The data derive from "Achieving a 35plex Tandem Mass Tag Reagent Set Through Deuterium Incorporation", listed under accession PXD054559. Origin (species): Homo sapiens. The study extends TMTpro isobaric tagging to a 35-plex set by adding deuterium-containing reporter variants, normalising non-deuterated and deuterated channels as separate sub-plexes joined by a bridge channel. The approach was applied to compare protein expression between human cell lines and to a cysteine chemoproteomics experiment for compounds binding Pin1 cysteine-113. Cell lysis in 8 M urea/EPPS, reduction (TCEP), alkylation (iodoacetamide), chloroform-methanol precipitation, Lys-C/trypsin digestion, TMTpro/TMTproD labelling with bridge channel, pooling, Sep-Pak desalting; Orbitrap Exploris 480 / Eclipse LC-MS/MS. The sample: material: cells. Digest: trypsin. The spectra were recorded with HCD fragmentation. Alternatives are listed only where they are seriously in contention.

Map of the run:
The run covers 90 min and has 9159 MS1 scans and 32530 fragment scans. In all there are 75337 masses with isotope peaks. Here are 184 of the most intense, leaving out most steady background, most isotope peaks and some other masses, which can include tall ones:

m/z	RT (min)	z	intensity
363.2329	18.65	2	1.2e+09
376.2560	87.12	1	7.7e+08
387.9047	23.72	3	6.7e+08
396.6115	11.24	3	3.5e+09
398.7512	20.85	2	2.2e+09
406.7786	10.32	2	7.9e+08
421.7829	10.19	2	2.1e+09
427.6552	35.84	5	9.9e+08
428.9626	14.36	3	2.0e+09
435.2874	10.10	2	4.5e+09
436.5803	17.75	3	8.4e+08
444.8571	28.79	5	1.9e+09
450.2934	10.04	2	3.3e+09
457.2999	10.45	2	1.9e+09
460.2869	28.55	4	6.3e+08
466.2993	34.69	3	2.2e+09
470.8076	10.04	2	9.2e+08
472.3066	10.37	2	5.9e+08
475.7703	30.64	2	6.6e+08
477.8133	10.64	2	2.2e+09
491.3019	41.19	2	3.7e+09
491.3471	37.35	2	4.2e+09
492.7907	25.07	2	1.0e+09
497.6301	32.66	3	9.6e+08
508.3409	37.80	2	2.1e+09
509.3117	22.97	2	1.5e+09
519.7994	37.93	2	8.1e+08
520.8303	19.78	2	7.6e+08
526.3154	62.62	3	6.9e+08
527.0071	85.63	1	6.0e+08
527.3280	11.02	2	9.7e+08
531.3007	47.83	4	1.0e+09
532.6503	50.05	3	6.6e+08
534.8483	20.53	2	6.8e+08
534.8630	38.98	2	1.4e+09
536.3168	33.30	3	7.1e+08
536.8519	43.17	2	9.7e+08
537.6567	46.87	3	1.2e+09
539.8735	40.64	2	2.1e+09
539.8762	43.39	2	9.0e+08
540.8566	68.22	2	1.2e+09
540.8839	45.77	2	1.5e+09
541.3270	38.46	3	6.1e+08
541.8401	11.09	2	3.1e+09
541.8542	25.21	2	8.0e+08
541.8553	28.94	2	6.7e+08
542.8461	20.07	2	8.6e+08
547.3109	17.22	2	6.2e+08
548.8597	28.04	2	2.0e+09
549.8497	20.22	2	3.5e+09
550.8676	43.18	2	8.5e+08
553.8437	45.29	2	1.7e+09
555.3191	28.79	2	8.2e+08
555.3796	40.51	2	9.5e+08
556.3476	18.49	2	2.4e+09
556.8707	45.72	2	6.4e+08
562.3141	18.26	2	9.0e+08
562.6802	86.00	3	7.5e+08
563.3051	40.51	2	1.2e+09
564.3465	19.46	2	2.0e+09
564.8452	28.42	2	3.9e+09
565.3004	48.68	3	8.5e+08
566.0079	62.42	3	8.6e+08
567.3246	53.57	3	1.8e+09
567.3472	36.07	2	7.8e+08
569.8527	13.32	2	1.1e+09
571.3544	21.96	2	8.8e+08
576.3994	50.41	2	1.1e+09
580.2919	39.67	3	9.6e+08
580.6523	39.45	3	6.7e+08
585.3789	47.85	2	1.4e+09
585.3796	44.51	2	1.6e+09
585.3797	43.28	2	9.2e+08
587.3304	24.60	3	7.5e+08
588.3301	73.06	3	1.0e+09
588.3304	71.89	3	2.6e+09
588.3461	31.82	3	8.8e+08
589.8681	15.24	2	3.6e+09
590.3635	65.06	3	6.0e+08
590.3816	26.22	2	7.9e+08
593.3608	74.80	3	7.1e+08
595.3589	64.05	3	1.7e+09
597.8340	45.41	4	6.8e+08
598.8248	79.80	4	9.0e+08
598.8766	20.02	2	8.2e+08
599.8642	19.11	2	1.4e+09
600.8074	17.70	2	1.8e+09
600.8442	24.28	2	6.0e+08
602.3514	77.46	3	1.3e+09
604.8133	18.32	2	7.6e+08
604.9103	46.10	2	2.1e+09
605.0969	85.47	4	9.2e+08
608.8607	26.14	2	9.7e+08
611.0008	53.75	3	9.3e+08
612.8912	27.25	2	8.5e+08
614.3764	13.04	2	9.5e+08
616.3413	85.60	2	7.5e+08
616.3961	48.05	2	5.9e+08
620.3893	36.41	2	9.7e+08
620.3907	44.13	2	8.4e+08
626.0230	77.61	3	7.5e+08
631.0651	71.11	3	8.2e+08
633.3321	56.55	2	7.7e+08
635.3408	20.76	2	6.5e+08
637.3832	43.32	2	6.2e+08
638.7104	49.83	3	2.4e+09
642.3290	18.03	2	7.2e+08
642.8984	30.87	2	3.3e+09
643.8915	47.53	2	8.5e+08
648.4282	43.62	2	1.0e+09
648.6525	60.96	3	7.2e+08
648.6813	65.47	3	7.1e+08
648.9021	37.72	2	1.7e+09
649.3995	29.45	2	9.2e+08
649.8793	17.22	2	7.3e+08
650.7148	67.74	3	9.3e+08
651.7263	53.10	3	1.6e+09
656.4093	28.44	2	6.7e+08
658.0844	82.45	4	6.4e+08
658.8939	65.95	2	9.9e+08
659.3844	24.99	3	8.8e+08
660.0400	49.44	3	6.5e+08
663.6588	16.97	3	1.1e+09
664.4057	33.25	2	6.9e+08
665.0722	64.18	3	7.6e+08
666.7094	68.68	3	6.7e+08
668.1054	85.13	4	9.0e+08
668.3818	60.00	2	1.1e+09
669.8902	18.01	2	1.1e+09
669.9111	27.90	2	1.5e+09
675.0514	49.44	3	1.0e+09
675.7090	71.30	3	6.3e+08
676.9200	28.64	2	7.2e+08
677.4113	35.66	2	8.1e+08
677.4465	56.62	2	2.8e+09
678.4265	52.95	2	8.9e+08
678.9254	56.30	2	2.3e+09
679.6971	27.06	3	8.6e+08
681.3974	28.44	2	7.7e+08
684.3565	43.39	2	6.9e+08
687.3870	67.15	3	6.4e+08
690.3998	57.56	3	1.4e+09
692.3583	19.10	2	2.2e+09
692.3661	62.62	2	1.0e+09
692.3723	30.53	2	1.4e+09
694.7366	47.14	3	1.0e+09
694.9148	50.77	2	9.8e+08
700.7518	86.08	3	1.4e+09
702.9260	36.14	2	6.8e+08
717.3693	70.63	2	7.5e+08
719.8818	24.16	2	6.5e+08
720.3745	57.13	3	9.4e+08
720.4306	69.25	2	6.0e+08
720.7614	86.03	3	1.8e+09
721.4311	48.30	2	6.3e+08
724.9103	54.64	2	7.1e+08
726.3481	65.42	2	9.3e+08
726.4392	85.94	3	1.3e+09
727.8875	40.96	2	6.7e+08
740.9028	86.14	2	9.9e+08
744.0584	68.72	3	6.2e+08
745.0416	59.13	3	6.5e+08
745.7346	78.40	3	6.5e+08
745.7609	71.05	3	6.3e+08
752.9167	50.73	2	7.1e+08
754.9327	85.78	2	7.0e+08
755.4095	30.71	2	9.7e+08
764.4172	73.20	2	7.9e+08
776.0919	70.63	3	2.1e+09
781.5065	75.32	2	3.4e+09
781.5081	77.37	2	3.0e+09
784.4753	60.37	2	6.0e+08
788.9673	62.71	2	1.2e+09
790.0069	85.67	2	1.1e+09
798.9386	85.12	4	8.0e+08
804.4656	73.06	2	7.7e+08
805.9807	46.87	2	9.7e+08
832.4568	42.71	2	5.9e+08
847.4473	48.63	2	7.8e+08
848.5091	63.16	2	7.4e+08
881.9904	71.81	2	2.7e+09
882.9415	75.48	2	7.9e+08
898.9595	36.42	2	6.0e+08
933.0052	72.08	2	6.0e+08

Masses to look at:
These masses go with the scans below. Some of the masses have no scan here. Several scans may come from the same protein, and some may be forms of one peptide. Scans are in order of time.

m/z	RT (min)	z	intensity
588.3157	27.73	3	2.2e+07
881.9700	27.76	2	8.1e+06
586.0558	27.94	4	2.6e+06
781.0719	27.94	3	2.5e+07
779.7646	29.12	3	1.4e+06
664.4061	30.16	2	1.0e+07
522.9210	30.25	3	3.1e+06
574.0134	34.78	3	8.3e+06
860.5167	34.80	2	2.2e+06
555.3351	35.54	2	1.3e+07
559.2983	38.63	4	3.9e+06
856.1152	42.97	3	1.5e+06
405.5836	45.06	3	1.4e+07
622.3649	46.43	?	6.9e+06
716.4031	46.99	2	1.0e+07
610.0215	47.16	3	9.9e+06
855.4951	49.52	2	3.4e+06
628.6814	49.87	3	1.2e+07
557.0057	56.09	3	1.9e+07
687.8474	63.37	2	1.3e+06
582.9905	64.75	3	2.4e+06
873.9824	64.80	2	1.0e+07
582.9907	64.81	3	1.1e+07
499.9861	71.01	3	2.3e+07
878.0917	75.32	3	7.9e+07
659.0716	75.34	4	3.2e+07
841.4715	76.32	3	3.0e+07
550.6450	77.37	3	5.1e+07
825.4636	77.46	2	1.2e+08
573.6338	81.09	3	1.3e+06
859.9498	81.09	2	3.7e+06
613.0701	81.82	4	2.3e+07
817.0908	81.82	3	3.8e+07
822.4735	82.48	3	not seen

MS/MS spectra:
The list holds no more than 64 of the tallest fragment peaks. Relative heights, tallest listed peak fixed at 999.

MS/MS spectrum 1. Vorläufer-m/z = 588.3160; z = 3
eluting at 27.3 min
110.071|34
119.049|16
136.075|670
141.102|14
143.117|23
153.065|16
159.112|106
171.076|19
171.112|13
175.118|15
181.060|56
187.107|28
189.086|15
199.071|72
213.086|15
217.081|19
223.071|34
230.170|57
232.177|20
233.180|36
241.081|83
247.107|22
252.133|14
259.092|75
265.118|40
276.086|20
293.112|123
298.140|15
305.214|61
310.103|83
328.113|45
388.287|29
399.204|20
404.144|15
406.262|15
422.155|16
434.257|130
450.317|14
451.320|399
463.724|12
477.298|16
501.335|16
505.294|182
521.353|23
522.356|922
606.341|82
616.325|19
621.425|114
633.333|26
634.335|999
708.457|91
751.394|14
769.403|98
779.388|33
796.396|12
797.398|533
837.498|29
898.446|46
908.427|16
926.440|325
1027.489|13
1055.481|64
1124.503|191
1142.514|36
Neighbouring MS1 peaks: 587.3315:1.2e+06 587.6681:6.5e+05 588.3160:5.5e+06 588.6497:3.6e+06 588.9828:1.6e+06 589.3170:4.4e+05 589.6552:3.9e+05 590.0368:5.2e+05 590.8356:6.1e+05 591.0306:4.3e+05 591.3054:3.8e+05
Call: [TMTpro]-EAEYEESVAK[TMTpro]
Certainty: confident, 99%
Assignments:
ion	m/z
y1	451.320
y2	522.356
y3	621.425
y4	708.457
y5	837.498
b1	434.257
b2	505.294
b3	634.335
b4	797.398
b5	926.440
b6	1055.481
b7	1142.514
b3-H2O	616.325
b4-H2O	779.388
b5-H2O	908.427
b7-H2O	1124.503
a1	406.262
a2	477.298
a3	606.341
a4	769.403
a5	898.446
a6	1027.489
int(VA-CO)	143.117
int(SV-CO)	159.112
int(VA)	171.112
int(SV)	187.107
int(ES-CO)	189.086
int(ES-H2O)	199.071
int(ES)	217.081
int(EE-H2O)	241.081
int(EE)	259.092
int(EY-CO)	265.118
int(EY)	293.112
int(EYE-H2O)	404.144
int(EYE)	422.155
imm. Y	136.075
cleaved tag	305.214

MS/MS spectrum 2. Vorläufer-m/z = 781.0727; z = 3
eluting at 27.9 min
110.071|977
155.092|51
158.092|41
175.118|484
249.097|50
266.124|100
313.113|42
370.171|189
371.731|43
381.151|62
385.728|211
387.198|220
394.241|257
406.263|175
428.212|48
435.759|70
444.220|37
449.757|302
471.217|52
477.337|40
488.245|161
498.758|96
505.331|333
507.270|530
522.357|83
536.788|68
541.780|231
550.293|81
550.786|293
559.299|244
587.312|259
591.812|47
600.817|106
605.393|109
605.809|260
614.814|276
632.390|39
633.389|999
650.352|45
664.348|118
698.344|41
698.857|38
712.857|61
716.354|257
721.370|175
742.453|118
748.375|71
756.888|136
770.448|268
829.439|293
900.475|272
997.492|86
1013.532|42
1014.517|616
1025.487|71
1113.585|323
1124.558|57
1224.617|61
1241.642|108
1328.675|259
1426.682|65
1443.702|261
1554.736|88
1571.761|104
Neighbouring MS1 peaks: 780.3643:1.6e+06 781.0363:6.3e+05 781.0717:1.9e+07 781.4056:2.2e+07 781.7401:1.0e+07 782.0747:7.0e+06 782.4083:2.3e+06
Call: [TMTpro]-TVQHQDSQVNALEVTPDR
Certainty: confident, 99%
Assignments:
ion	m/z
y1	175.118
y3	387.198
y4	488.245
y5	587.312
y6	716.354
y7	829.439
y8	900.475
y9	1014.517
y10	1113.585
y11	1241.642
y12	1328.675
y13	1443.702
y14	1571.761
b1	406.263
b2	505.331
b3	633.389
b4	770.448
b4^2+	385.728
b5^2+	449.757
b6	1013.532
b6^2+	507.270
b7^2+	550.786
b8^2+	614.814
b9^2+	664.348
b10^2+	721.370
b11^2+	756.888
y1-NH3	158.092
y3-NH3	370.171
y4-NH3	471.217
y6-H2O	698.344
y9-NH3	997.492
y11-NH3	1224.617
y13-NH3	1426.682
y14-NH3	1554.736
b6-NH3^2+	498.758
b7-H2O^2+	541.780
b8-H2O^2+	605.809
b10-NH3^2+	712.857
b11-NH3^2+	748.375
a2	477.337
a3	605.393
a4	742.453
int(QH)	266.124
int(HQD)	381.151
int(NALE)	428.212
imm. H	110.071

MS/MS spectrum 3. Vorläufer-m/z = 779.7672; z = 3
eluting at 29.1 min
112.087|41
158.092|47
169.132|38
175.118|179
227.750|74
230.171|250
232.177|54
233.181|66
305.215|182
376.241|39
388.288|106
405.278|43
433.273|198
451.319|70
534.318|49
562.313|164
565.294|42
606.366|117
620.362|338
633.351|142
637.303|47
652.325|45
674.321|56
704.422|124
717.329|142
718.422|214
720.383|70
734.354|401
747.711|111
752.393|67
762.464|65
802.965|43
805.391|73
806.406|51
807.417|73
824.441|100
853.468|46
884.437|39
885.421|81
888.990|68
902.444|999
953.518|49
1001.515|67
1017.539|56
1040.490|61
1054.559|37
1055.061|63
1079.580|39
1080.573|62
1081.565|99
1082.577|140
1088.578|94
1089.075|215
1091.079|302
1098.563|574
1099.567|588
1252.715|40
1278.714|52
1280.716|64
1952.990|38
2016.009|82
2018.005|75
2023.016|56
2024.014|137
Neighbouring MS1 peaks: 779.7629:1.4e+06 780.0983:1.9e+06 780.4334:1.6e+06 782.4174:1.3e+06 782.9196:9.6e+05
Call: [TMTpro]-QEASSK[TMTpro]PVPAPGGGGFSR
Certainty: confident, 99%
Assignments:
ion	m/z
y1	175.118
y7	637.303
y8	734.354
y9	805.391
y10	902.444
y11	1001.515
y12	1098.563
b1	433.273
b2	562.313
b3	633.351
b4	720.383
b5	807.417
b6^2+	620.362
b8^2+	718.422
y1-NH3	158.092
y8-NH3	717.329
y10-H2O	884.437
y10-NH3	885.421
a1	405.278
a2	534.318
int(SSK[TMTpro]P)	704.422
imm. R-NH3	112.087
cleaved tag	305.215
y12 isotope	1099.567

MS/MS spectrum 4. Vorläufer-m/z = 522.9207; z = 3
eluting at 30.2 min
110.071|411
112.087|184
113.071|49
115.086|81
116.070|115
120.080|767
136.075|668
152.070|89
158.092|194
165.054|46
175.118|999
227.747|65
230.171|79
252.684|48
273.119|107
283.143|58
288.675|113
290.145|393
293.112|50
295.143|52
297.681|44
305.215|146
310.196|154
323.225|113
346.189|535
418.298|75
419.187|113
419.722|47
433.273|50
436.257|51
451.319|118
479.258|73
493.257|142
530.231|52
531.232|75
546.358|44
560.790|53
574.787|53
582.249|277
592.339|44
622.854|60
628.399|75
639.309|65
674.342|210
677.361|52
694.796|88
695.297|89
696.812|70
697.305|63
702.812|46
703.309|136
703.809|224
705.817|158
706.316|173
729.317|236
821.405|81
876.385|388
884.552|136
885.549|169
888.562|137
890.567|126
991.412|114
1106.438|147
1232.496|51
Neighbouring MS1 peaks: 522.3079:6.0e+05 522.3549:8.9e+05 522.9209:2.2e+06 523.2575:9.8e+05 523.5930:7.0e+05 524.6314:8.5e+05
Call: [TMTpro]-RDDFFYEDR
Certainty: confident, 99%
Assignments:
ion	m/z
y1	175.118
y2	290.145
y3	419.187
y4	582.249
y5	729.317
y6	876.385
y7	991.412
y8	1106.438
b2^2+	288.675
b3^2+	346.189
b4^2+	419.722
b5^2+	493.257
b6^2+	574.787
b7^2+	639.309
y1-NH3	158.092
y2-NH3	273.119
b3-NH3	674.342
b4-NH3	821.405
int(YE)	293.112
int(FF)	295.143
imm. R-NH3	112.087
imm. F	120.080
imm. Y	136.075
cleaved tag	305.215

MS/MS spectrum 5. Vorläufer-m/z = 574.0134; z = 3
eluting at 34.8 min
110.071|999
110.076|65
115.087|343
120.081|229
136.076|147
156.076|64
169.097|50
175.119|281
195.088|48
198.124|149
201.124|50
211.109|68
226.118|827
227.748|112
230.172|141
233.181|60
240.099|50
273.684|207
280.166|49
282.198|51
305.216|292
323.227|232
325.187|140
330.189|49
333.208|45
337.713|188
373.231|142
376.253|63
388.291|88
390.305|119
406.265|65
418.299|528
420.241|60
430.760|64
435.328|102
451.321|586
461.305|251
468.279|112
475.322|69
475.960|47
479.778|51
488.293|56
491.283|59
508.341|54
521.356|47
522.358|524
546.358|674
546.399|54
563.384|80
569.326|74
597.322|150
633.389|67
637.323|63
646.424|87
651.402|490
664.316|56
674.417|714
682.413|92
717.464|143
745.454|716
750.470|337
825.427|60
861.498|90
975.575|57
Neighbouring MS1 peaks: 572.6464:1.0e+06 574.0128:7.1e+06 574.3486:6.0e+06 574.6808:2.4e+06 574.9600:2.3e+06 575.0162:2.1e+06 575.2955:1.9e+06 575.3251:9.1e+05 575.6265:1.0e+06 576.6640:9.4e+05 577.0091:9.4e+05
Call: [TMTpro]-LQQAPQVEAK[TMTpro]
Certainty: confident, 99%
Assignments:
ion	m/z
y1	451.321
y2	522.358
y3	651.402
y4	750.470
y6	975.575
y6^2+	488.293
b1	418.299
b2	546.358
b3	674.417
b4	745.454
y3-H2O	633.389
y5-NH3	861.498
y5-H2O^2+	430.760
y6-NH3^2+	479.778
a1	390.305
a3	646.424
a4	717.464
int(AP)	169.097
int(PQ-CO)	198.124
int(PQ)	226.118
int(PQV)	325.187
cleaved tag	305.216

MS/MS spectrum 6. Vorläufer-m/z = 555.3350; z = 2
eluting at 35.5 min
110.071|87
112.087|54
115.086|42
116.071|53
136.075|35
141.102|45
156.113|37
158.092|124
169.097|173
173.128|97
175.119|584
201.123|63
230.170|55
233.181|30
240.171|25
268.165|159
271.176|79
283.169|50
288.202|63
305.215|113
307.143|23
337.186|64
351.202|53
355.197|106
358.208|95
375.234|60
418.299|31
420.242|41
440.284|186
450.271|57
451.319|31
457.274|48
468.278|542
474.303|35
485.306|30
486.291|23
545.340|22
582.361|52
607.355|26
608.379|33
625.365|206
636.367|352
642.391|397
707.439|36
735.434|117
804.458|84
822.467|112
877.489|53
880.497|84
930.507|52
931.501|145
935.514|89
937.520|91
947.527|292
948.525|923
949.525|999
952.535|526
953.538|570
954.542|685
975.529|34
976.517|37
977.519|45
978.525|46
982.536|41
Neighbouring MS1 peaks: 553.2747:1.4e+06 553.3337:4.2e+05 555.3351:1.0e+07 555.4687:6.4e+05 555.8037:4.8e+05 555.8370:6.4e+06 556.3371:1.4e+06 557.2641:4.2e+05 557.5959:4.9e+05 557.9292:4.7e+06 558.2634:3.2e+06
Call: [TMTpro]-YPAVSLR
Certainty: confident, 99%
Assignments:
ion	m/z
y1	175.119
y2	288.202
y3	375.234
y4	474.303
y5	545.340
y6	642.391
b1	468.278
b3	636.367
b4	735.434
b5	822.467
y1-NH3	158.092
y2-NH3	271.176
y3-NH3	358.208
y4-NH3	457.274
y6-NH3	625.365
b5-H2O	804.458
a1	440.284
a4	707.439
int(PAV)	268.165
int(PAVS)	355.197
imm. R-NH3	112.087
imm. Y	136.075
cleaved tag	305.215

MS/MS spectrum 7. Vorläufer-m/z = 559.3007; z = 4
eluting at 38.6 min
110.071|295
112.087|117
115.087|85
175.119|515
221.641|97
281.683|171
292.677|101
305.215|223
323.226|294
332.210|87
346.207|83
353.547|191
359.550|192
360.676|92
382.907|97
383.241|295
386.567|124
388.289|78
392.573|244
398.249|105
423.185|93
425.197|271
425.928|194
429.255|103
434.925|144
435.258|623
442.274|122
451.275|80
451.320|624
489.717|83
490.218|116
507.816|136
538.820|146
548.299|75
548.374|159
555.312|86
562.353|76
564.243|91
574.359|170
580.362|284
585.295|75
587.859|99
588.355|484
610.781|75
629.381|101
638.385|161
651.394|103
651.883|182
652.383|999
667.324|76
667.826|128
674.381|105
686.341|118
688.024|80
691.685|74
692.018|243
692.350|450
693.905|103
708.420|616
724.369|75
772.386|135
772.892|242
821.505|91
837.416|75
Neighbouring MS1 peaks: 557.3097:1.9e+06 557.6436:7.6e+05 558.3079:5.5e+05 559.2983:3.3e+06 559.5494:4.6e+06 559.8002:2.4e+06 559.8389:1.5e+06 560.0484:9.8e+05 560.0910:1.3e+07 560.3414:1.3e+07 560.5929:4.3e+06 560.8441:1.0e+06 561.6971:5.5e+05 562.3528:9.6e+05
Call: [TMTpro]-TREPLILEEEREMER
Certainty: confident, 99%
Assignments:
ion	m/z
y1	175.119
y4	564.243
y5^2+	360.676
y6^2+	425.197
y7^2+	489.717
y9^2+	610.781
y10^2+	667.324
y12^2+	772.386
b2^2+	281.683
b3^2+	346.207
b5^2+	451.275
b6^2+	507.816
b3-NH3	674.381
imm. R-NH3	112.087
cleaved tag	305.215
y12^2+ isotope	772.892

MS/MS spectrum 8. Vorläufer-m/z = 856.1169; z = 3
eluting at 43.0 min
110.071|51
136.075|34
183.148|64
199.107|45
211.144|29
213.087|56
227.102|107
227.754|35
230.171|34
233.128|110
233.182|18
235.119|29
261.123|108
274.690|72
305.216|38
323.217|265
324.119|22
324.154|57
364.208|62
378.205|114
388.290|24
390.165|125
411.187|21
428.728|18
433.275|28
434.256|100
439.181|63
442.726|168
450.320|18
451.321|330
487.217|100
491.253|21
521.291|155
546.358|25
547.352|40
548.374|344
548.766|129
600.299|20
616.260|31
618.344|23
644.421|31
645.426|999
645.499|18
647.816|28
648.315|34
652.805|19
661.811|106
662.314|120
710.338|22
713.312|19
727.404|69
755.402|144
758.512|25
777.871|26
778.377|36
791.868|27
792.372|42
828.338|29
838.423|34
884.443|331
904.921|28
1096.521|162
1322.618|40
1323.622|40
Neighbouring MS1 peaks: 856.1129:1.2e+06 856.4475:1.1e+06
Call: [TMTpro]-ESPHEPDPEPYEPIPPK[TMTpro]
Certainty: confident, 99%
Assignments:
ion	m/z
y1	451.321
y2	548.374
y2^2+	274.690
y3	645.426
y3^2+	323.217
y4	758.512
b1	434.256
b2	521.291
b3	618.344
b4	755.402
b4^2+	378.205
b5	884.443
b5^2+	442.726
b6^2+	491.253
b7	1096.521
b7^2+	548.766
b9	1322.618
b9^2+	661.811
b10^2+	710.338
b11^2+	791.868
b13^2+	904.921
y10-NH3^2+	727.404
b9-H2O^2+	652.805
int(PI-CO)	183.148
int(EP-CO)	199.107
int(PI)	211.144
int(PD)	213.087
int(EP)	227.102
int(PY-CO)	233.128
int(PH)	235.119
int(PY)	261.123
int(PEP)	324.154
int(EPY)	390.165
int(EPDP)	439.181
int(PEPY)	487.217
int(PEPYE)	616.260
int(PEPYEP)	713.312
imm. H	110.071
imm. Y	136.075
cleaved tag	305.216
b9^2+ isotope	662.314
b11^2+ isotope	792.372
b9 isotope	1323.622

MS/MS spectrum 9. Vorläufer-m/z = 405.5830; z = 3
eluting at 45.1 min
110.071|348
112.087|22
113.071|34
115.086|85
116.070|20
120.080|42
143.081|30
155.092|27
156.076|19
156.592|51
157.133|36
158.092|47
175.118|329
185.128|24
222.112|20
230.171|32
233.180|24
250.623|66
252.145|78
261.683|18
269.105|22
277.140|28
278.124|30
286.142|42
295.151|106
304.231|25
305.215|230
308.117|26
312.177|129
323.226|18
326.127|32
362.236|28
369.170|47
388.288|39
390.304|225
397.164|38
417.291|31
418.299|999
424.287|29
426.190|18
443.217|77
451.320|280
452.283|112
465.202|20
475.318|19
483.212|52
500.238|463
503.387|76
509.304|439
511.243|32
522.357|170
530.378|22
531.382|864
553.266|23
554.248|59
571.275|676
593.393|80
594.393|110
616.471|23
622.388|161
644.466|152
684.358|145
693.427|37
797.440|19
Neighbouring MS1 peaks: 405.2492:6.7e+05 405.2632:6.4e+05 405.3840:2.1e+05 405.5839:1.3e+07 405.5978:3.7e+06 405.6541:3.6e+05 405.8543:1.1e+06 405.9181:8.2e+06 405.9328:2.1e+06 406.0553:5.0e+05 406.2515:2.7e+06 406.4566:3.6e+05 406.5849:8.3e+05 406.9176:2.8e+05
Call: [TMTpro]-LLLAGMHR
Certainty: confident, 99%
Assignments:
ion	m/z
y1	175.118
y2	312.177
y2^2+	156.592
y3	443.217
y3^2+	222.112
y4	500.238
y4^2+	250.623
y5	571.275
y5^2+	286.142
y6	684.358
y7	797.440
b1	418.299
b2	531.382
b3	644.466
y1-NH3	158.092
y2-NH3	295.151
y3-NH3	426.190
y4-NH3	483.212
y5-NH3	554.248
a1	390.304
a2	503.387
a3	616.471
int(LA-CO)	157.133
int(LA)	185.128
int(MH)	269.105
int(GMH)	326.127
int(AGMH)	397.164
imm. H	110.071
imm. R-NH3	112.087
cleaved tag	305.215

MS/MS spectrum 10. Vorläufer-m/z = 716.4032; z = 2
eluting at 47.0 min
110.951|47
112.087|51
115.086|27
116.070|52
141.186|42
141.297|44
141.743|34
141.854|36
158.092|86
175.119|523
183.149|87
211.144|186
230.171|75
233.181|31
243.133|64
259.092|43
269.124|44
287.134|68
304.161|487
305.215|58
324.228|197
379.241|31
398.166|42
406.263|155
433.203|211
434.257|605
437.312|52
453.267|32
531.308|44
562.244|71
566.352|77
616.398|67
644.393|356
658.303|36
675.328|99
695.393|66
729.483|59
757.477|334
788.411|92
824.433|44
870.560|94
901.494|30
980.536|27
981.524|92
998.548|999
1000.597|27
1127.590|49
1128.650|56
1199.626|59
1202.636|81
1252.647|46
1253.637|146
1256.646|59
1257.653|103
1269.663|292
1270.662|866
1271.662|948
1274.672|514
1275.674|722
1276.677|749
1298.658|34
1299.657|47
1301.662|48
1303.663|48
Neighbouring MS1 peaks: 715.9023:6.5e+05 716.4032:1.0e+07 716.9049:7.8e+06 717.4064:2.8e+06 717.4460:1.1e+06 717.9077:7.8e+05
Call: [TMTpro]-EPLILEEER
Certainty: confident, 99%
Assignments:
ion	m/z
y1	175.119
y2	304.161
y3	433.203
y4	562.244
y5	675.328
y6	788.411
y7	901.494
y8	998.548
b1	434.257
b2	531.308
b3	644.393
b4	757.477
b5	870.560
b7	1128.650
y1-NH3	158.092
y2-NH3	287.134
y5-NH3	658.303
y8-H2O	980.536
y8-NH3	981.524
a1	406.263
a3	616.398
a4	729.483
int(PL-CO)	183.149
int(PL)	211.144
int(LE)	243.133
int(EE)	259.092
int(PLI)	324.228
int(PLIL)	437.312
int(PLILE)	566.352
int(PLILEE)	695.393
imm. R-NH3	112.087
cleaved tag	305.215

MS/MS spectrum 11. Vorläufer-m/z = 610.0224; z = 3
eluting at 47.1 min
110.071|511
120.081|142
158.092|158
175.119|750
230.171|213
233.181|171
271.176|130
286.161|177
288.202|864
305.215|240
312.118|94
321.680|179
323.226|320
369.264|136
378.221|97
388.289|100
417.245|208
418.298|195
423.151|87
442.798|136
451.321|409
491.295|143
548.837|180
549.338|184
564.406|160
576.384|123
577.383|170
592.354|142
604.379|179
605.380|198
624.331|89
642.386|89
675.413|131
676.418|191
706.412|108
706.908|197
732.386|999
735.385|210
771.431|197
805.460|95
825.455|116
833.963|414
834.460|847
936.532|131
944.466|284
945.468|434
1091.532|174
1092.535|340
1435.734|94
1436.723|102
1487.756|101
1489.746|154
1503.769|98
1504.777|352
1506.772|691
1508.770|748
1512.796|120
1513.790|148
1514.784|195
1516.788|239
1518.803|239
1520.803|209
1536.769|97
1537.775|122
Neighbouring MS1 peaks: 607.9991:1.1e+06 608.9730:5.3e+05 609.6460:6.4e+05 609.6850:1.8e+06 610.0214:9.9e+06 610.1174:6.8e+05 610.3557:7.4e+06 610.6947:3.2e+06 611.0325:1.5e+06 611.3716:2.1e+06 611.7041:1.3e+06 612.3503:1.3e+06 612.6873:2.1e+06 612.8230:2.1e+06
Call: [TMTpro]-K[TMTpro]FPDSVEELR
Certainty: confident, 99%
Assignments:
ion	m/z
y1	175.119
y2	288.202
y3	417.245
y6	732.386
y8	944.466
y9	1091.532
b1^2+	369.264
b2^2+	442.798
b4^2+	548.837
b5^2+	592.354
b7^2+	706.412
y1-NH3	158.092
y2-NH3	271.176
imm. F	120.081
cleaved tag	305.215
b4^2+ isotope	549.338

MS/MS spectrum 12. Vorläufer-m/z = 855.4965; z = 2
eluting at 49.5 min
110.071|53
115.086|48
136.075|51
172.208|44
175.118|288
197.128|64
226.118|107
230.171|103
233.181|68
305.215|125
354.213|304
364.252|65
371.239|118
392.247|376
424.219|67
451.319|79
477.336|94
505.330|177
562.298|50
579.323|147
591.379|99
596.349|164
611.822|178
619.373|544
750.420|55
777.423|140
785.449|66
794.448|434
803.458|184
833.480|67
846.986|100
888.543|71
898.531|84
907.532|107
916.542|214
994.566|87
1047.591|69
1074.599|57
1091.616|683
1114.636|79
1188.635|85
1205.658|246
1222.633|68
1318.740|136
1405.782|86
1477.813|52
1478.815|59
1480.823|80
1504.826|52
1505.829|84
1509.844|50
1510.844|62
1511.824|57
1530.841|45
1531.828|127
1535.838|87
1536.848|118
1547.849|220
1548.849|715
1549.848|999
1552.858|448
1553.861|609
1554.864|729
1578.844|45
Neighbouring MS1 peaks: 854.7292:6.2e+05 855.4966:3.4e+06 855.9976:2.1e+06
Call: [TMTpro]-SLNPSLPTPQPVR
Certainty: confident, 99%
Assignments:
ion	m/z
y1	175.118
y3	371.239
y5	596.349
y7	794.448
y8	907.532
y9	994.566
y10	1091.616
y11	1205.658
y12	1318.740
b1	392.247
b2	505.330
b3	619.373
b5	803.458
b6	916.542
b8	1114.636
y3-NH3	354.213
y5-NH3	579.323
y7-NH3	777.423
y10-NH3	1074.599
y11-NH3	1188.635
b5-H2O	785.449
b6-H2O	898.531
a1	364.252
a2	477.336
a3	591.379
a6	888.543
prec-NH3^2+	846.986
int(PV)	197.128
int(PQ)	226.118
int(PTPQ)	424.219
cleaved tag	305.215

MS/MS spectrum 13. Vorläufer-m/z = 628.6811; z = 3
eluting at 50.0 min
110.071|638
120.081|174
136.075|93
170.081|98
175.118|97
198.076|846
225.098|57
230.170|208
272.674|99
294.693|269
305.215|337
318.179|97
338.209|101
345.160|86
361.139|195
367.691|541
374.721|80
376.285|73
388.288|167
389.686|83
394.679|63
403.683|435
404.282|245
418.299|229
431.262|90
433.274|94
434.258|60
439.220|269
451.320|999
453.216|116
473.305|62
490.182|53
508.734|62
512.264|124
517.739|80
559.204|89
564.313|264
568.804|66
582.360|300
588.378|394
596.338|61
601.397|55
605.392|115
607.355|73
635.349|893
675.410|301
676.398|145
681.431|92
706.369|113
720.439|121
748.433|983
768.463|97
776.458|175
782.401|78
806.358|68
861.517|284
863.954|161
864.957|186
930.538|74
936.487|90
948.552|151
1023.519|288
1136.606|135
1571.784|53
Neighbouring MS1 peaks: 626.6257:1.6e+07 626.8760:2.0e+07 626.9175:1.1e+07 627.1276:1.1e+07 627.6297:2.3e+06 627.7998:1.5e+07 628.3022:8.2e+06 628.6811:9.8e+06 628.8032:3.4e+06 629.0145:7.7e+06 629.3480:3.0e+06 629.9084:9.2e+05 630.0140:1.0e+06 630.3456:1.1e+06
Call: [TMTpro]-VC[Carbamidomethyl]ALLSC[Carbamidomethyl]TSHK[TMTpro]
Certainty: confident, 99%
Assignments:
ion	m/z
y1	451.320
y2	588.378
y2^2+	294.693
y3	675.410
y3^2+	338.209
y4	776.458
y5	936.487
y6	1023.519
y6^2+	512.264
y7	1136.606
y7^2+	568.804
b1	404.282
b2	564.313
b3	635.349
b4	748.433
b5	861.517
b6	948.552
b6-H2O	930.538
a1	376.285
a3	607.355
a4	720.439
int(SH)	225.098
int(C[Carbamidomethyl]AL)	345.160
imm. H	110.071
cleaved tag	305.215

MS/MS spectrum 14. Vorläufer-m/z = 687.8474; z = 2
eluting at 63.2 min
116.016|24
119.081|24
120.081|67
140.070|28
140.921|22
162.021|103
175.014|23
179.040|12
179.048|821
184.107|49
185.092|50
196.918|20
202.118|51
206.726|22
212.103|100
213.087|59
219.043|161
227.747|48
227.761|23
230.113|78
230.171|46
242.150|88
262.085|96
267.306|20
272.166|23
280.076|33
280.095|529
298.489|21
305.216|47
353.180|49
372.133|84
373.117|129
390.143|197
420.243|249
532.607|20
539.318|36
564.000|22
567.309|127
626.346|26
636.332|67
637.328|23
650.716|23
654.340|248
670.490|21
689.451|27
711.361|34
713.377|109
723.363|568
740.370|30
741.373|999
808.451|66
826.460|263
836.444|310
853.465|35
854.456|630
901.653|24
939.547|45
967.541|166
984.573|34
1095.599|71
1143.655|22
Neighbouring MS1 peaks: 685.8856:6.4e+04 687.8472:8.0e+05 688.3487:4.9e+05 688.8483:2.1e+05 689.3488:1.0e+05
Call: [TMTpro]-DFSSIIQTC[Carbamidomethyl]
Certainty: confident, 99%
Assignments:
ion	m/z
y1	179.048
y2	280.095
b1	420.243
b2	567.309
b3	654.340
b4	741.373
b5	854.456
b6	967.541
b7	1095.599
y2-H2O	262.085
y3-H2O	390.143
b3-H2O	636.332
b4-H2O	723.363
b5-H2O	836.444
a2	539.318
a3	626.346
a4	713.377
a5	826.460
a6	939.547
int(QT-CO)	202.118
int(QT-H2O)	212.103
int(QT)	230.113
int(IQ)	242.150
imm. F	120.081
cleaved tag	305.216

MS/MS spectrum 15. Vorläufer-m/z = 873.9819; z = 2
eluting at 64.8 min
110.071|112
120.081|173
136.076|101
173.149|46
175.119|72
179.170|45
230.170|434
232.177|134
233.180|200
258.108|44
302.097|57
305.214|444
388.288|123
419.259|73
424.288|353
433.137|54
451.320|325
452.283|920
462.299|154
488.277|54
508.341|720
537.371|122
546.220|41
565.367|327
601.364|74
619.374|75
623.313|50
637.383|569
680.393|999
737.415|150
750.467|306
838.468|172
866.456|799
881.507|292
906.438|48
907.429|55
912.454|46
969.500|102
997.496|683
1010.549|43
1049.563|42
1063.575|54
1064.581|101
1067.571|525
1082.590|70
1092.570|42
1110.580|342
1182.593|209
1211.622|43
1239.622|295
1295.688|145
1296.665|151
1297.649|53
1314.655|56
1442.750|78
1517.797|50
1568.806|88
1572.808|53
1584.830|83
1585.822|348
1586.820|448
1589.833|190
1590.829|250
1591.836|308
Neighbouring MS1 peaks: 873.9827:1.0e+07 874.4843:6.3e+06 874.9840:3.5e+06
Call: [TMTpro]-FIDGEMIEGK[TMTpro]
Certainty: confident, 99%
Assignments:
ion	m/z
y1	451.320
y2	508.341
y3	637.383
y4	750.467
y5	881.507
y6	1010.549
y7	1067.571
y8	1182.593
y9	1295.688
b1	452.283
b2	565.367
b3	680.393
b4	737.415
b5	866.456
b6	997.496
b7	1110.580
b8	1239.622
y3-H2O	619.374
y7-H2O	1049.563
b7-H2O	1092.570
a1	424.288
a2	537.371
a5	838.468
a6	969.500
a7	1082.590
a8	1211.622
int(DGE)	302.097
int(DGEM)	433.137
imm. F	120.081
cleaved tag	305.214

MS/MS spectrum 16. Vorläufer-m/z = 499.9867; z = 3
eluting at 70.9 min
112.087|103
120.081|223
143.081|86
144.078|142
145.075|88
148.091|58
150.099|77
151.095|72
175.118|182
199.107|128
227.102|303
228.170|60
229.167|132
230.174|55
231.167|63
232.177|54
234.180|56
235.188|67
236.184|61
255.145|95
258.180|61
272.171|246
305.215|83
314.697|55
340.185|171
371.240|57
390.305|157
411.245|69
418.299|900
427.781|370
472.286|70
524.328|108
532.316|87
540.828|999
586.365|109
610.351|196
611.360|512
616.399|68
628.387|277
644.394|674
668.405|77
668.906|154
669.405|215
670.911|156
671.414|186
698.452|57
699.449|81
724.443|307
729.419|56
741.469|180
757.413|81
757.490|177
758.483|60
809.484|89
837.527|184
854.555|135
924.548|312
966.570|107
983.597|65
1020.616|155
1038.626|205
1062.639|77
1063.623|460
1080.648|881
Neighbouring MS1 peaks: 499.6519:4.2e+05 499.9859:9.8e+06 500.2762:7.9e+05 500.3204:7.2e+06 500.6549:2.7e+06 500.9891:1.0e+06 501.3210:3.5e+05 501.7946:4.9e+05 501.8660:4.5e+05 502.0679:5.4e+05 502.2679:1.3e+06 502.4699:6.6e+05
Call: [TMTpro]-IPELLSLRPR
Certainty: confident, 99%
Assignments:
ion	m/z
y1	175.118
y2	272.171
y5	628.387
y5^2+	314.697
y6	741.469
y6^2+	371.240
y7	854.555
y7^2+	427.781
y8	983.597
y9	1080.648
y9^2+	540.828
b1	418.299
b3	644.394
y2-NH3	255.145
y3-NH3	411.245
y4-NH3	524.328
y5-NH3	611.360
y6-NH3	724.443
y7-NH3	837.527
y8-NH3	966.570
y9-H2O	1062.639
y9-NH3	1063.623
y9-NH3^2+	532.316
a1	390.305
a3	616.399
int(PE-CO)	199.107
int(PE)	227.102
int(PEL)	340.185
imm. R-NH3	112.087
cleaved tag	305.215

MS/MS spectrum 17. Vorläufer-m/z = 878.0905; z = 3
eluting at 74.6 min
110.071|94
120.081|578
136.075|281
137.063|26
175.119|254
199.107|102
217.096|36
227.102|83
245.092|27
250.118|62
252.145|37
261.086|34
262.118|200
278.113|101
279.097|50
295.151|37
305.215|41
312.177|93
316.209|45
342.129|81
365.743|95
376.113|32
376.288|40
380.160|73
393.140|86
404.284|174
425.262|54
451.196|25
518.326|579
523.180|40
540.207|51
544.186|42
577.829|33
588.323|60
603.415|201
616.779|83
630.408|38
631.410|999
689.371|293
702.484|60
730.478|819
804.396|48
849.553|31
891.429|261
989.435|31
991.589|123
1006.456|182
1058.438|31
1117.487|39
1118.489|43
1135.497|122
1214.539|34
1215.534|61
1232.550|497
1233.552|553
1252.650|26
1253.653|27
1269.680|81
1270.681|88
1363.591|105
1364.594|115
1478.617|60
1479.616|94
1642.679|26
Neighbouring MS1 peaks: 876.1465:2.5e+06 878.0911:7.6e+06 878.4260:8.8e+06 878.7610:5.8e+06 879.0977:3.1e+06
Call: [TMTpro]-VNIVFNYDMPEDSDTYLHR
Certainty: confident, 99%
Assignments:
ion	m/z
y1	175.119
y2	312.177
y3	425.262
y4	588.323
y5	689.371
y6	804.396
y7	891.429
y8	1006.456
y9	1135.497
y10	1232.550
y10^2+	616.779
y11	1363.591
y12	1478.617
b1	404.284
b2	518.326
b3	631.410
b4	730.478
b6	991.589
b8	1269.680
y2-NH3	295.151
y8-NH3	989.435
y9-H2O	1117.487
y10-H2O	1214.539
y10-NH3	1215.534
b8-NH3	1252.650
a1	376.288
a3	603.415
a4	702.484
int(PE-CO)	199.107
int(PE)	227.102
int(NY-CO)	250.118
int(FN)	262.118
int(NY)	278.113
int(YD)	279.097
int(PED)	342.129
int(NYD)	393.140
int(FNYD)	540.207
int(PEDSD)	544.186
imm. H	110.071
imm. F	120.081
imm. Y	136.075
cleaved tag	305.215
y9-H2O isotope	1118.489
y10 isotope	1233.552
b8-NH3 isotope	1253.653
b8 isotope	1270.681
y11 isotope	1364.594
y12 isotope	1479.616

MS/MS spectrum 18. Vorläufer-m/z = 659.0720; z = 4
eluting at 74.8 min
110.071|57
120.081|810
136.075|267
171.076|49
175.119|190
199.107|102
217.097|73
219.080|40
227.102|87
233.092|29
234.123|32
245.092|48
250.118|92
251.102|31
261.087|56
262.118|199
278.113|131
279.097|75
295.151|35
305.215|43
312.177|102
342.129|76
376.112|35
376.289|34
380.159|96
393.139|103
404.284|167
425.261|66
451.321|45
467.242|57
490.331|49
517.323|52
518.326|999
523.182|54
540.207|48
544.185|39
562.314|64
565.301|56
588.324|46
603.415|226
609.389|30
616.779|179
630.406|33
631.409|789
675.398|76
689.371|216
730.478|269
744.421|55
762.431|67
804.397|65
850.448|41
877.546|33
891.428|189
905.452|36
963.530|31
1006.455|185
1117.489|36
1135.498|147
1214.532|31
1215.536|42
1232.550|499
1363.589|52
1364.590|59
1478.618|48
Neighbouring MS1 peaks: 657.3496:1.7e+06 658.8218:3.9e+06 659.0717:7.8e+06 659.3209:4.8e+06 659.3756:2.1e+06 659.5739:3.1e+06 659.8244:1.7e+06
Call: [TMTpro]-VNIVFNYDMPEDSDTYLHR with an M+1 precursor
Certainty: confident, 98%
Assignments:
ion	m/z
y1	175.119
y2	312.177
y3	425.261
y4	588.324
y5	689.371
y6	804.397
y7	891.428
y8	1006.455
y9	1135.498
y10	1232.550
y10^2+	616.779
y11	1363.589
y12	1478.618
b1	404.284
b2	518.326
b3	631.409
b4	730.478
b5	877.546
y2-NH3	295.151
y9-H2O	1117.489
y10-H2O	1214.532
a1	376.289
a2	490.331
a3	603.415
int(PE-CO)	199.107
int(PE)	227.102
int(FN-CO)	234.123
int(NY-CO)	250.118
int(YD-CO)	251.102
int(FN)	262.118
int(NY)	278.113
int(YD)	279.097
int(PED)	342.129
int(NYD)	393.139
int(FNYD)	540.207
int(PEDSD)	544.185
imm. H	110.071
imm. F	120.081
imm. Y	136.075
cleaved tag	305.215
y10-H2O isotope	1215.536
y11 isotope	1364.590

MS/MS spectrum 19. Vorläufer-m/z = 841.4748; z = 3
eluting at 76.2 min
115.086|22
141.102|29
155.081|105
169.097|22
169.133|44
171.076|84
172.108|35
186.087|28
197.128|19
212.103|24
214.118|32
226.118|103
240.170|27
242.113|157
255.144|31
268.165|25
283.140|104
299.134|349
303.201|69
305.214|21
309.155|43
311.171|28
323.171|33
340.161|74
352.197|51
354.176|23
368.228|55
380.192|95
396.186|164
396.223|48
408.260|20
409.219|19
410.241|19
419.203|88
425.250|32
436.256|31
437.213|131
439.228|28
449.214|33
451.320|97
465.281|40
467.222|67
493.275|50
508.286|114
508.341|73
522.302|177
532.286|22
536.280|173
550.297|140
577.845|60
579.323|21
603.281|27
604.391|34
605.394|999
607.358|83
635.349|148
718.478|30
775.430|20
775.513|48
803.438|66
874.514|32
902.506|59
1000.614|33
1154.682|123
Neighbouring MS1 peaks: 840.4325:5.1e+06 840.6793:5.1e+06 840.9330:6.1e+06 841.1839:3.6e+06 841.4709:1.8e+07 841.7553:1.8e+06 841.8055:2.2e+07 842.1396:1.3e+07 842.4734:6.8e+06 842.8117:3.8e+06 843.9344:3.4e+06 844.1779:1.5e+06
Call: [Acetyl]-AGAGPAPGLPGAGGPVVPGPGAGIPGK[TMTpro]
Certainty: fairly confident, 90%
Assignments:
ion	m/z
y1	451.320
y2	508.341
y3	605.394
y3^2+	303.201
y4	718.478
y8	1000.614
y10	1154.682
y10^2+	577.845
b2	171.076
b3	242.113
b4	299.134
b5	396.186
b6	467.222
b6-H2O	449.214
b8-H2O	603.281
a3	214.118
a6	439.228
int(PA-CO)	141.102
int(GP)	155.081
int(PA)	169.097
int(PV-CO)	169.133
int(GAG)	186.087
int(PV)	197.128
int(GGP)	212.103
int(AGP)	226.118
int(PGL)	268.165
int(GAGP)	283.140
int(PGPG)	309.155
int(GGPV)	311.171
int(GPAP)	323.171
int(PGAGG)	340.161
int(PGPGA)	380.192
int(PGAGI)	396.223
int(PAPGL)	436.256
int(PGAGGP)	437.213
int(PGLPGA)	493.275
cleaved tag	305.214

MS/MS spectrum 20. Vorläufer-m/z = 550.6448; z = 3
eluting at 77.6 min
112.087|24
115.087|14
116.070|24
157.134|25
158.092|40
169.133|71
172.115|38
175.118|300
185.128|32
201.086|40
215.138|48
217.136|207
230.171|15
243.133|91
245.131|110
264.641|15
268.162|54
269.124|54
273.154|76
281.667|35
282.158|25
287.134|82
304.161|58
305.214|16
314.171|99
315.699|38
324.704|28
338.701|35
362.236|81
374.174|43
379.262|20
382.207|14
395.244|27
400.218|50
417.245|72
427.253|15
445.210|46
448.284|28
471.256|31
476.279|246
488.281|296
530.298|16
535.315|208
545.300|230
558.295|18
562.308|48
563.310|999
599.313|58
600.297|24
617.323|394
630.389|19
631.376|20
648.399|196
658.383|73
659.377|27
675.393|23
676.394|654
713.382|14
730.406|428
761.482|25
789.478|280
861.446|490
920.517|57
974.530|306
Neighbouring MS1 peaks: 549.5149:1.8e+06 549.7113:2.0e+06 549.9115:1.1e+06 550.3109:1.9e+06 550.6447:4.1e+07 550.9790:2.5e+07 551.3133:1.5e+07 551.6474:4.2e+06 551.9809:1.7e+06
Call: [TMTpro]-GNSIIMLEALER
Certainty: confident, 99%
Assignments:
ion	m/z
y1	175.118
y2	304.161
y3	417.245
y4	488.281
y5	617.323
y6	730.406
y7	861.446
y8	974.530
b1	362.236
b2	476.279
b3	563.310
b4	676.394
b5	789.478
b6	920.517
y1-NH3	158.092
y2-NH3	287.134
y3-NH3	400.218
y4-NH3	471.256
y5-H2O	599.313
y5-NH3	600.297
y6-NH3	713.382
b3-H2O	545.300
b4-H2O	658.383
a2	448.284
a3	535.315
a4	648.399
a5	761.482
int(AL-CO)	157.134
int(AL)	185.128
int(EA)	201.086
int(LE-CO)	215.138
int(IM-CO)	217.136
int(LE)	243.133
int(IM)	245.131
int(LEA)	314.171
int(MLE)	374.174
int(LEAL)	427.253
int(MLEA)	445.210
imm. R-NH3	112.087
cleaved tag	305.214

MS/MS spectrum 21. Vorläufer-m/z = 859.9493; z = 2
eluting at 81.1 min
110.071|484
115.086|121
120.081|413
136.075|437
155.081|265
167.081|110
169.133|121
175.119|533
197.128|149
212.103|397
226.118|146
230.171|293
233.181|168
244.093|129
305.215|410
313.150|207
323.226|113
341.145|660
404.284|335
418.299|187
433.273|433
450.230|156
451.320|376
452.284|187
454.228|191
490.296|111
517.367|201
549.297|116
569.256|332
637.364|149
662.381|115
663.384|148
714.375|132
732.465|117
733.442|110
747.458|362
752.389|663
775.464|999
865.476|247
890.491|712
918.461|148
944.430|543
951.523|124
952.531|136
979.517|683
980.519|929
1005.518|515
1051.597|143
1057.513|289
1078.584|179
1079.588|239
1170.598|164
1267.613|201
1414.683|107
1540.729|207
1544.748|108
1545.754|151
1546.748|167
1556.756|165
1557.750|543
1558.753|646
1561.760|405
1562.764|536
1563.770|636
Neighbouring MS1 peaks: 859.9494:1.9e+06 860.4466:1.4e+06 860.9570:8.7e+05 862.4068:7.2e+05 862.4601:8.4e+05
Call: [TMTpro]-FFDDDLLVSTSR
Certainty: confident, 99%
Assignments:
ion	m/z
y1	175.119
y4	450.230
y5	549.297
y6	662.381
y7	775.464
y8	890.491
y9	1005.518
y11	1267.613
b1	452.284
b3	714.375
b5	944.430
b6	1057.513
b7	1170.598
imm. F	120.081
cleaved tag	305.215

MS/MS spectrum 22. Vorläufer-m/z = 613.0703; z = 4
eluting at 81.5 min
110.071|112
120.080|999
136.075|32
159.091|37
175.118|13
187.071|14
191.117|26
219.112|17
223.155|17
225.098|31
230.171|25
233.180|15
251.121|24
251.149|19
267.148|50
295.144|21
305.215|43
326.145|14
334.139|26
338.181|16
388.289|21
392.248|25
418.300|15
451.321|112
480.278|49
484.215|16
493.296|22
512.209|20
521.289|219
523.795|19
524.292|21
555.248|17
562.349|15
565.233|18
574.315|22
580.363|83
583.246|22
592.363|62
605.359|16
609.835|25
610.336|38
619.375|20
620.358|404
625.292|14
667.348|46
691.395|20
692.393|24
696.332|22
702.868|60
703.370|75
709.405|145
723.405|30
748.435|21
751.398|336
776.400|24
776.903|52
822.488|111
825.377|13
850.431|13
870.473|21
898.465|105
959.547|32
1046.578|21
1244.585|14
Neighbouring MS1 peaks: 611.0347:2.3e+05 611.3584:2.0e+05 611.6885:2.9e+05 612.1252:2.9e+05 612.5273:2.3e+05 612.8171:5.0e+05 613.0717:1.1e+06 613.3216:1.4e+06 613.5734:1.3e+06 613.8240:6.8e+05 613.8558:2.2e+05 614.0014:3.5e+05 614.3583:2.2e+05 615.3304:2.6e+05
Call: [TMTpro]-SEVMFFADATSHLEEK[TMTpro]
Certainty: confident, 99%
Assignments:
ion	m/z
y1	451.321
y2	580.363
y3	709.405
y4	822.488
y5	959.547
y5^2+	480.278
y6	1046.578
y6^2+	523.795
y7^2+	574.315
y8^2+	609.835
y9^2+	667.348
y10^2+	702.868
y11^2+	776.400
b1	392.248
b2	521.289
b3	620.358
b4	751.398
b5	898.465
y2-H2O	562.349
y3-H2O	691.395
a2	493.296
a3	592.363
a4	723.405
a5	870.473
int(AD)	187.071
int(FA-CO)	191.117
int(FA)	219.112
int(HL-CO)	223.155
int(SH)	225.098
int(HL)	251.149
int(FF-CO)	267.148
int(FF)	295.144
int(TSH)	326.145
int(FAD)	334.139
int(SHL)	338.181
imm. H	110.071
imm. F	120.080
cleaved tag	305.215
y6^2+ isotope	524.292
y10^2+ isotope	703.370

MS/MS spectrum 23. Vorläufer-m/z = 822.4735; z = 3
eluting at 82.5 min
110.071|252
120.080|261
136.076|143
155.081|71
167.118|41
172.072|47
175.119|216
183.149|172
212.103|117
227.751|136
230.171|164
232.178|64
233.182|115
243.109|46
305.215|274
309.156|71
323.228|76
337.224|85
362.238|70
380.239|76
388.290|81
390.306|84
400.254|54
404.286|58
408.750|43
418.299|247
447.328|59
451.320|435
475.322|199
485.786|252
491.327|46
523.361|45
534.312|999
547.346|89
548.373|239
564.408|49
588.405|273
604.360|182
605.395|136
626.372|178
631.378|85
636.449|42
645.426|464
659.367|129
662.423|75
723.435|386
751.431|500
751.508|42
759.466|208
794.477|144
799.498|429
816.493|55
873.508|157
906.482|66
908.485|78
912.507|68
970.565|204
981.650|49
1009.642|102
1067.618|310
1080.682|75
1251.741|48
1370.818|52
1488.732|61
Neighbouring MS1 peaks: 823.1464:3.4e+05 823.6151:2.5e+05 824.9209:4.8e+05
Call: [TMTpro]-GLLGPGPIANGFPPGGPGGPK[TMTpro]
Certainty: confident, 99%
Assignments:
ion	m/z
y1	451.320
y2	548.373
y3	605.395
y4	662.423
y5	759.466
y5^2+	380.239
y6	816.493
y6^2+	408.750
y7	873.508
y8	970.565
y8^2+	485.786
y9	1067.618
y9^2+	534.312
b1	362.238
b2	475.322
b3	588.405
b4	645.426
b6	799.498
b8	1009.642
b9	1080.682
b11	1251.741
a2	447.328
int(GP)	155.081
int(NG)	172.072
int(GPG)	212.103
int(ANG)	243.109
int(GPGP)	309.156
imm. F	120.080
cleaved tag	305.215

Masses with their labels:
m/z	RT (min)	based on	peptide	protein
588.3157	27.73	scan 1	[TMTpro]-EAEYEESVAK[TMTpro]	WDR3
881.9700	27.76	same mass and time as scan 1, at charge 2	[TMTpro]-EAEYEESVAK[TMTpro]	WDR3
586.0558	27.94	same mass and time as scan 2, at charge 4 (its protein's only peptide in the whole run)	[TMTpro]-TVQHQDSQVNALEVTPDR	MLST8 (rests on one peptide)
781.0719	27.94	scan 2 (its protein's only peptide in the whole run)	[TMTpro]-TVQHQDSQVNALEVTPDR	MLST8 (rests on one peptide)
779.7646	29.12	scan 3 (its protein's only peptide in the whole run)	[TMTpro]-QEASSK[TMTpro]PVPAPGGGGFSR	ZNF516 (rests on one peptide)
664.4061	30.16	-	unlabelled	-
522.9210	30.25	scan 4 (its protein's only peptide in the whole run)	[TMTpro]-RDDFFYEDR	RBM7 (rests on one peptide)
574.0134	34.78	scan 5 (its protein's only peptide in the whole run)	[TMTpro]-LQQAPQVEAK[TMTpro]	TNS4 (rests on one peptide)
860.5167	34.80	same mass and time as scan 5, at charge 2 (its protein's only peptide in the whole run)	[TMTpro]-LQQAPQVEAK[TMTpro]	TNS4 (rests on one peptide)
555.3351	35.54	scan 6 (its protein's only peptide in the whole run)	[TMTpro]-YPAVSLR	EDRF1 (rests on one peptide)
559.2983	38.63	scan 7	[TMTpro]-TREPLILEEEREMER	WDR3
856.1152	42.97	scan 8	[TMTpro]-ESPHEPDPEPYEPIPPK[TMTpro]	PPP1R10
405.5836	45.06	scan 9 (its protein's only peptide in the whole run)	[TMTpro]-LLLAGMHR	MIOS (rests on one peptide)
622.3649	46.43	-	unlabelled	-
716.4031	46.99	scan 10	[TMTpro]-EPLILEEER	WDR3
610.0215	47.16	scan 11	[TMTpro]-K[TMTpro]FPDSVEELR	TOMM34
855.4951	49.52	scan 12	[TMTpro]-SLNPSLPTPQPVR	WDR3
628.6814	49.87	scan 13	[TMTpro]-VC[Carbamidomethyl]ALLSC[Carbamidomethyl]TSHK[TMTpro]	AKR1B1
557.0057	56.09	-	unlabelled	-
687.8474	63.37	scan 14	[TMTpro]-DFSSIIQTC[Carbamidomethyl]	STX12
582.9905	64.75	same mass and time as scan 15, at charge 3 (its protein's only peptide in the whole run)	[TMTpro]-FIDGEMIEGK[TMTpro]	SETD7 (rests on one peptide)
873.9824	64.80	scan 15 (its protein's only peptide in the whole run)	[TMTpro]-FIDGEMIEGK[TMTpro]	SETD7 (rests on one peptide)
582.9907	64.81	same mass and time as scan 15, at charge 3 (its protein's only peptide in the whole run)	[TMTpro]-FIDGEMIEGK[TMTpro]	SETD7 (rests on one peptide)
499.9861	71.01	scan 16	[TMTpro]-IPELLSLRPR	RBM42
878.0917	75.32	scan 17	[TMTpro]-VNIVFNYDMPEDSDTYLHR	DDX39A
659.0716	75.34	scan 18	[TMTpro]-VNIVFNYDMPEDSDTYLHR with an M+1 precursor	DDX39A
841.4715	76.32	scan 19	[Acetyl]-AGAGPAPGLPGAGGPVVPGPGAGIPGK[TMTpro]	RBM42
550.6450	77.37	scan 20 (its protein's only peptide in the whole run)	[TMTpro]-GNSIIMLEALER	SNRPGP15 (or a close relative) (rests on one peptide)
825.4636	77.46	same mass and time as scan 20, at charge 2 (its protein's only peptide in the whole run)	[TMTpro]-GNSIIMLEALER	SNRPGP15 (or a close relative) (rests on one peptide)
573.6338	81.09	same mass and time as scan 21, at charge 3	[TMTpro]-FFDDDLLVSTSR	PDE6D
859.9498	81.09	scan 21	[TMTpro]-FFDDDLLVSTSR	PDE6D
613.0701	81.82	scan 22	[TMTpro]-SEVMFFADATSHLEEK[TMTpro]	WDR3
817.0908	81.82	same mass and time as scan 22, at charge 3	[TMTpro]-SEVMFFADATSHLEEK[TMTpro]	WDR3
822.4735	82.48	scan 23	[TMTpro]-GLLGPGPIANGFPPGGPGGPK[TMTpro]	PPP1R10

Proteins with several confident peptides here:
- Scans 1, 7, 10, 12 and 22: 5 peptides of WD repeat-containing protein 3 (WDR3, Q9UNX4). These scans cover residues 393-405, 705-729 and 913-928 of its 943 residues.
- Scans 8 and 23: 2 peptides of Serine/threonine-protein phosphatase 1 regulatory subunit 10 (PPP1R10, Q96QC0). These scans cover residues 502-518 and 618-638 of its 940 residues.
- Scans 16 and 19: 2 peptides of RNA-binding protein 42 (RBM42, Q9BTD8). These scans cover residues 2-28 and 314-323 of its 480 residues.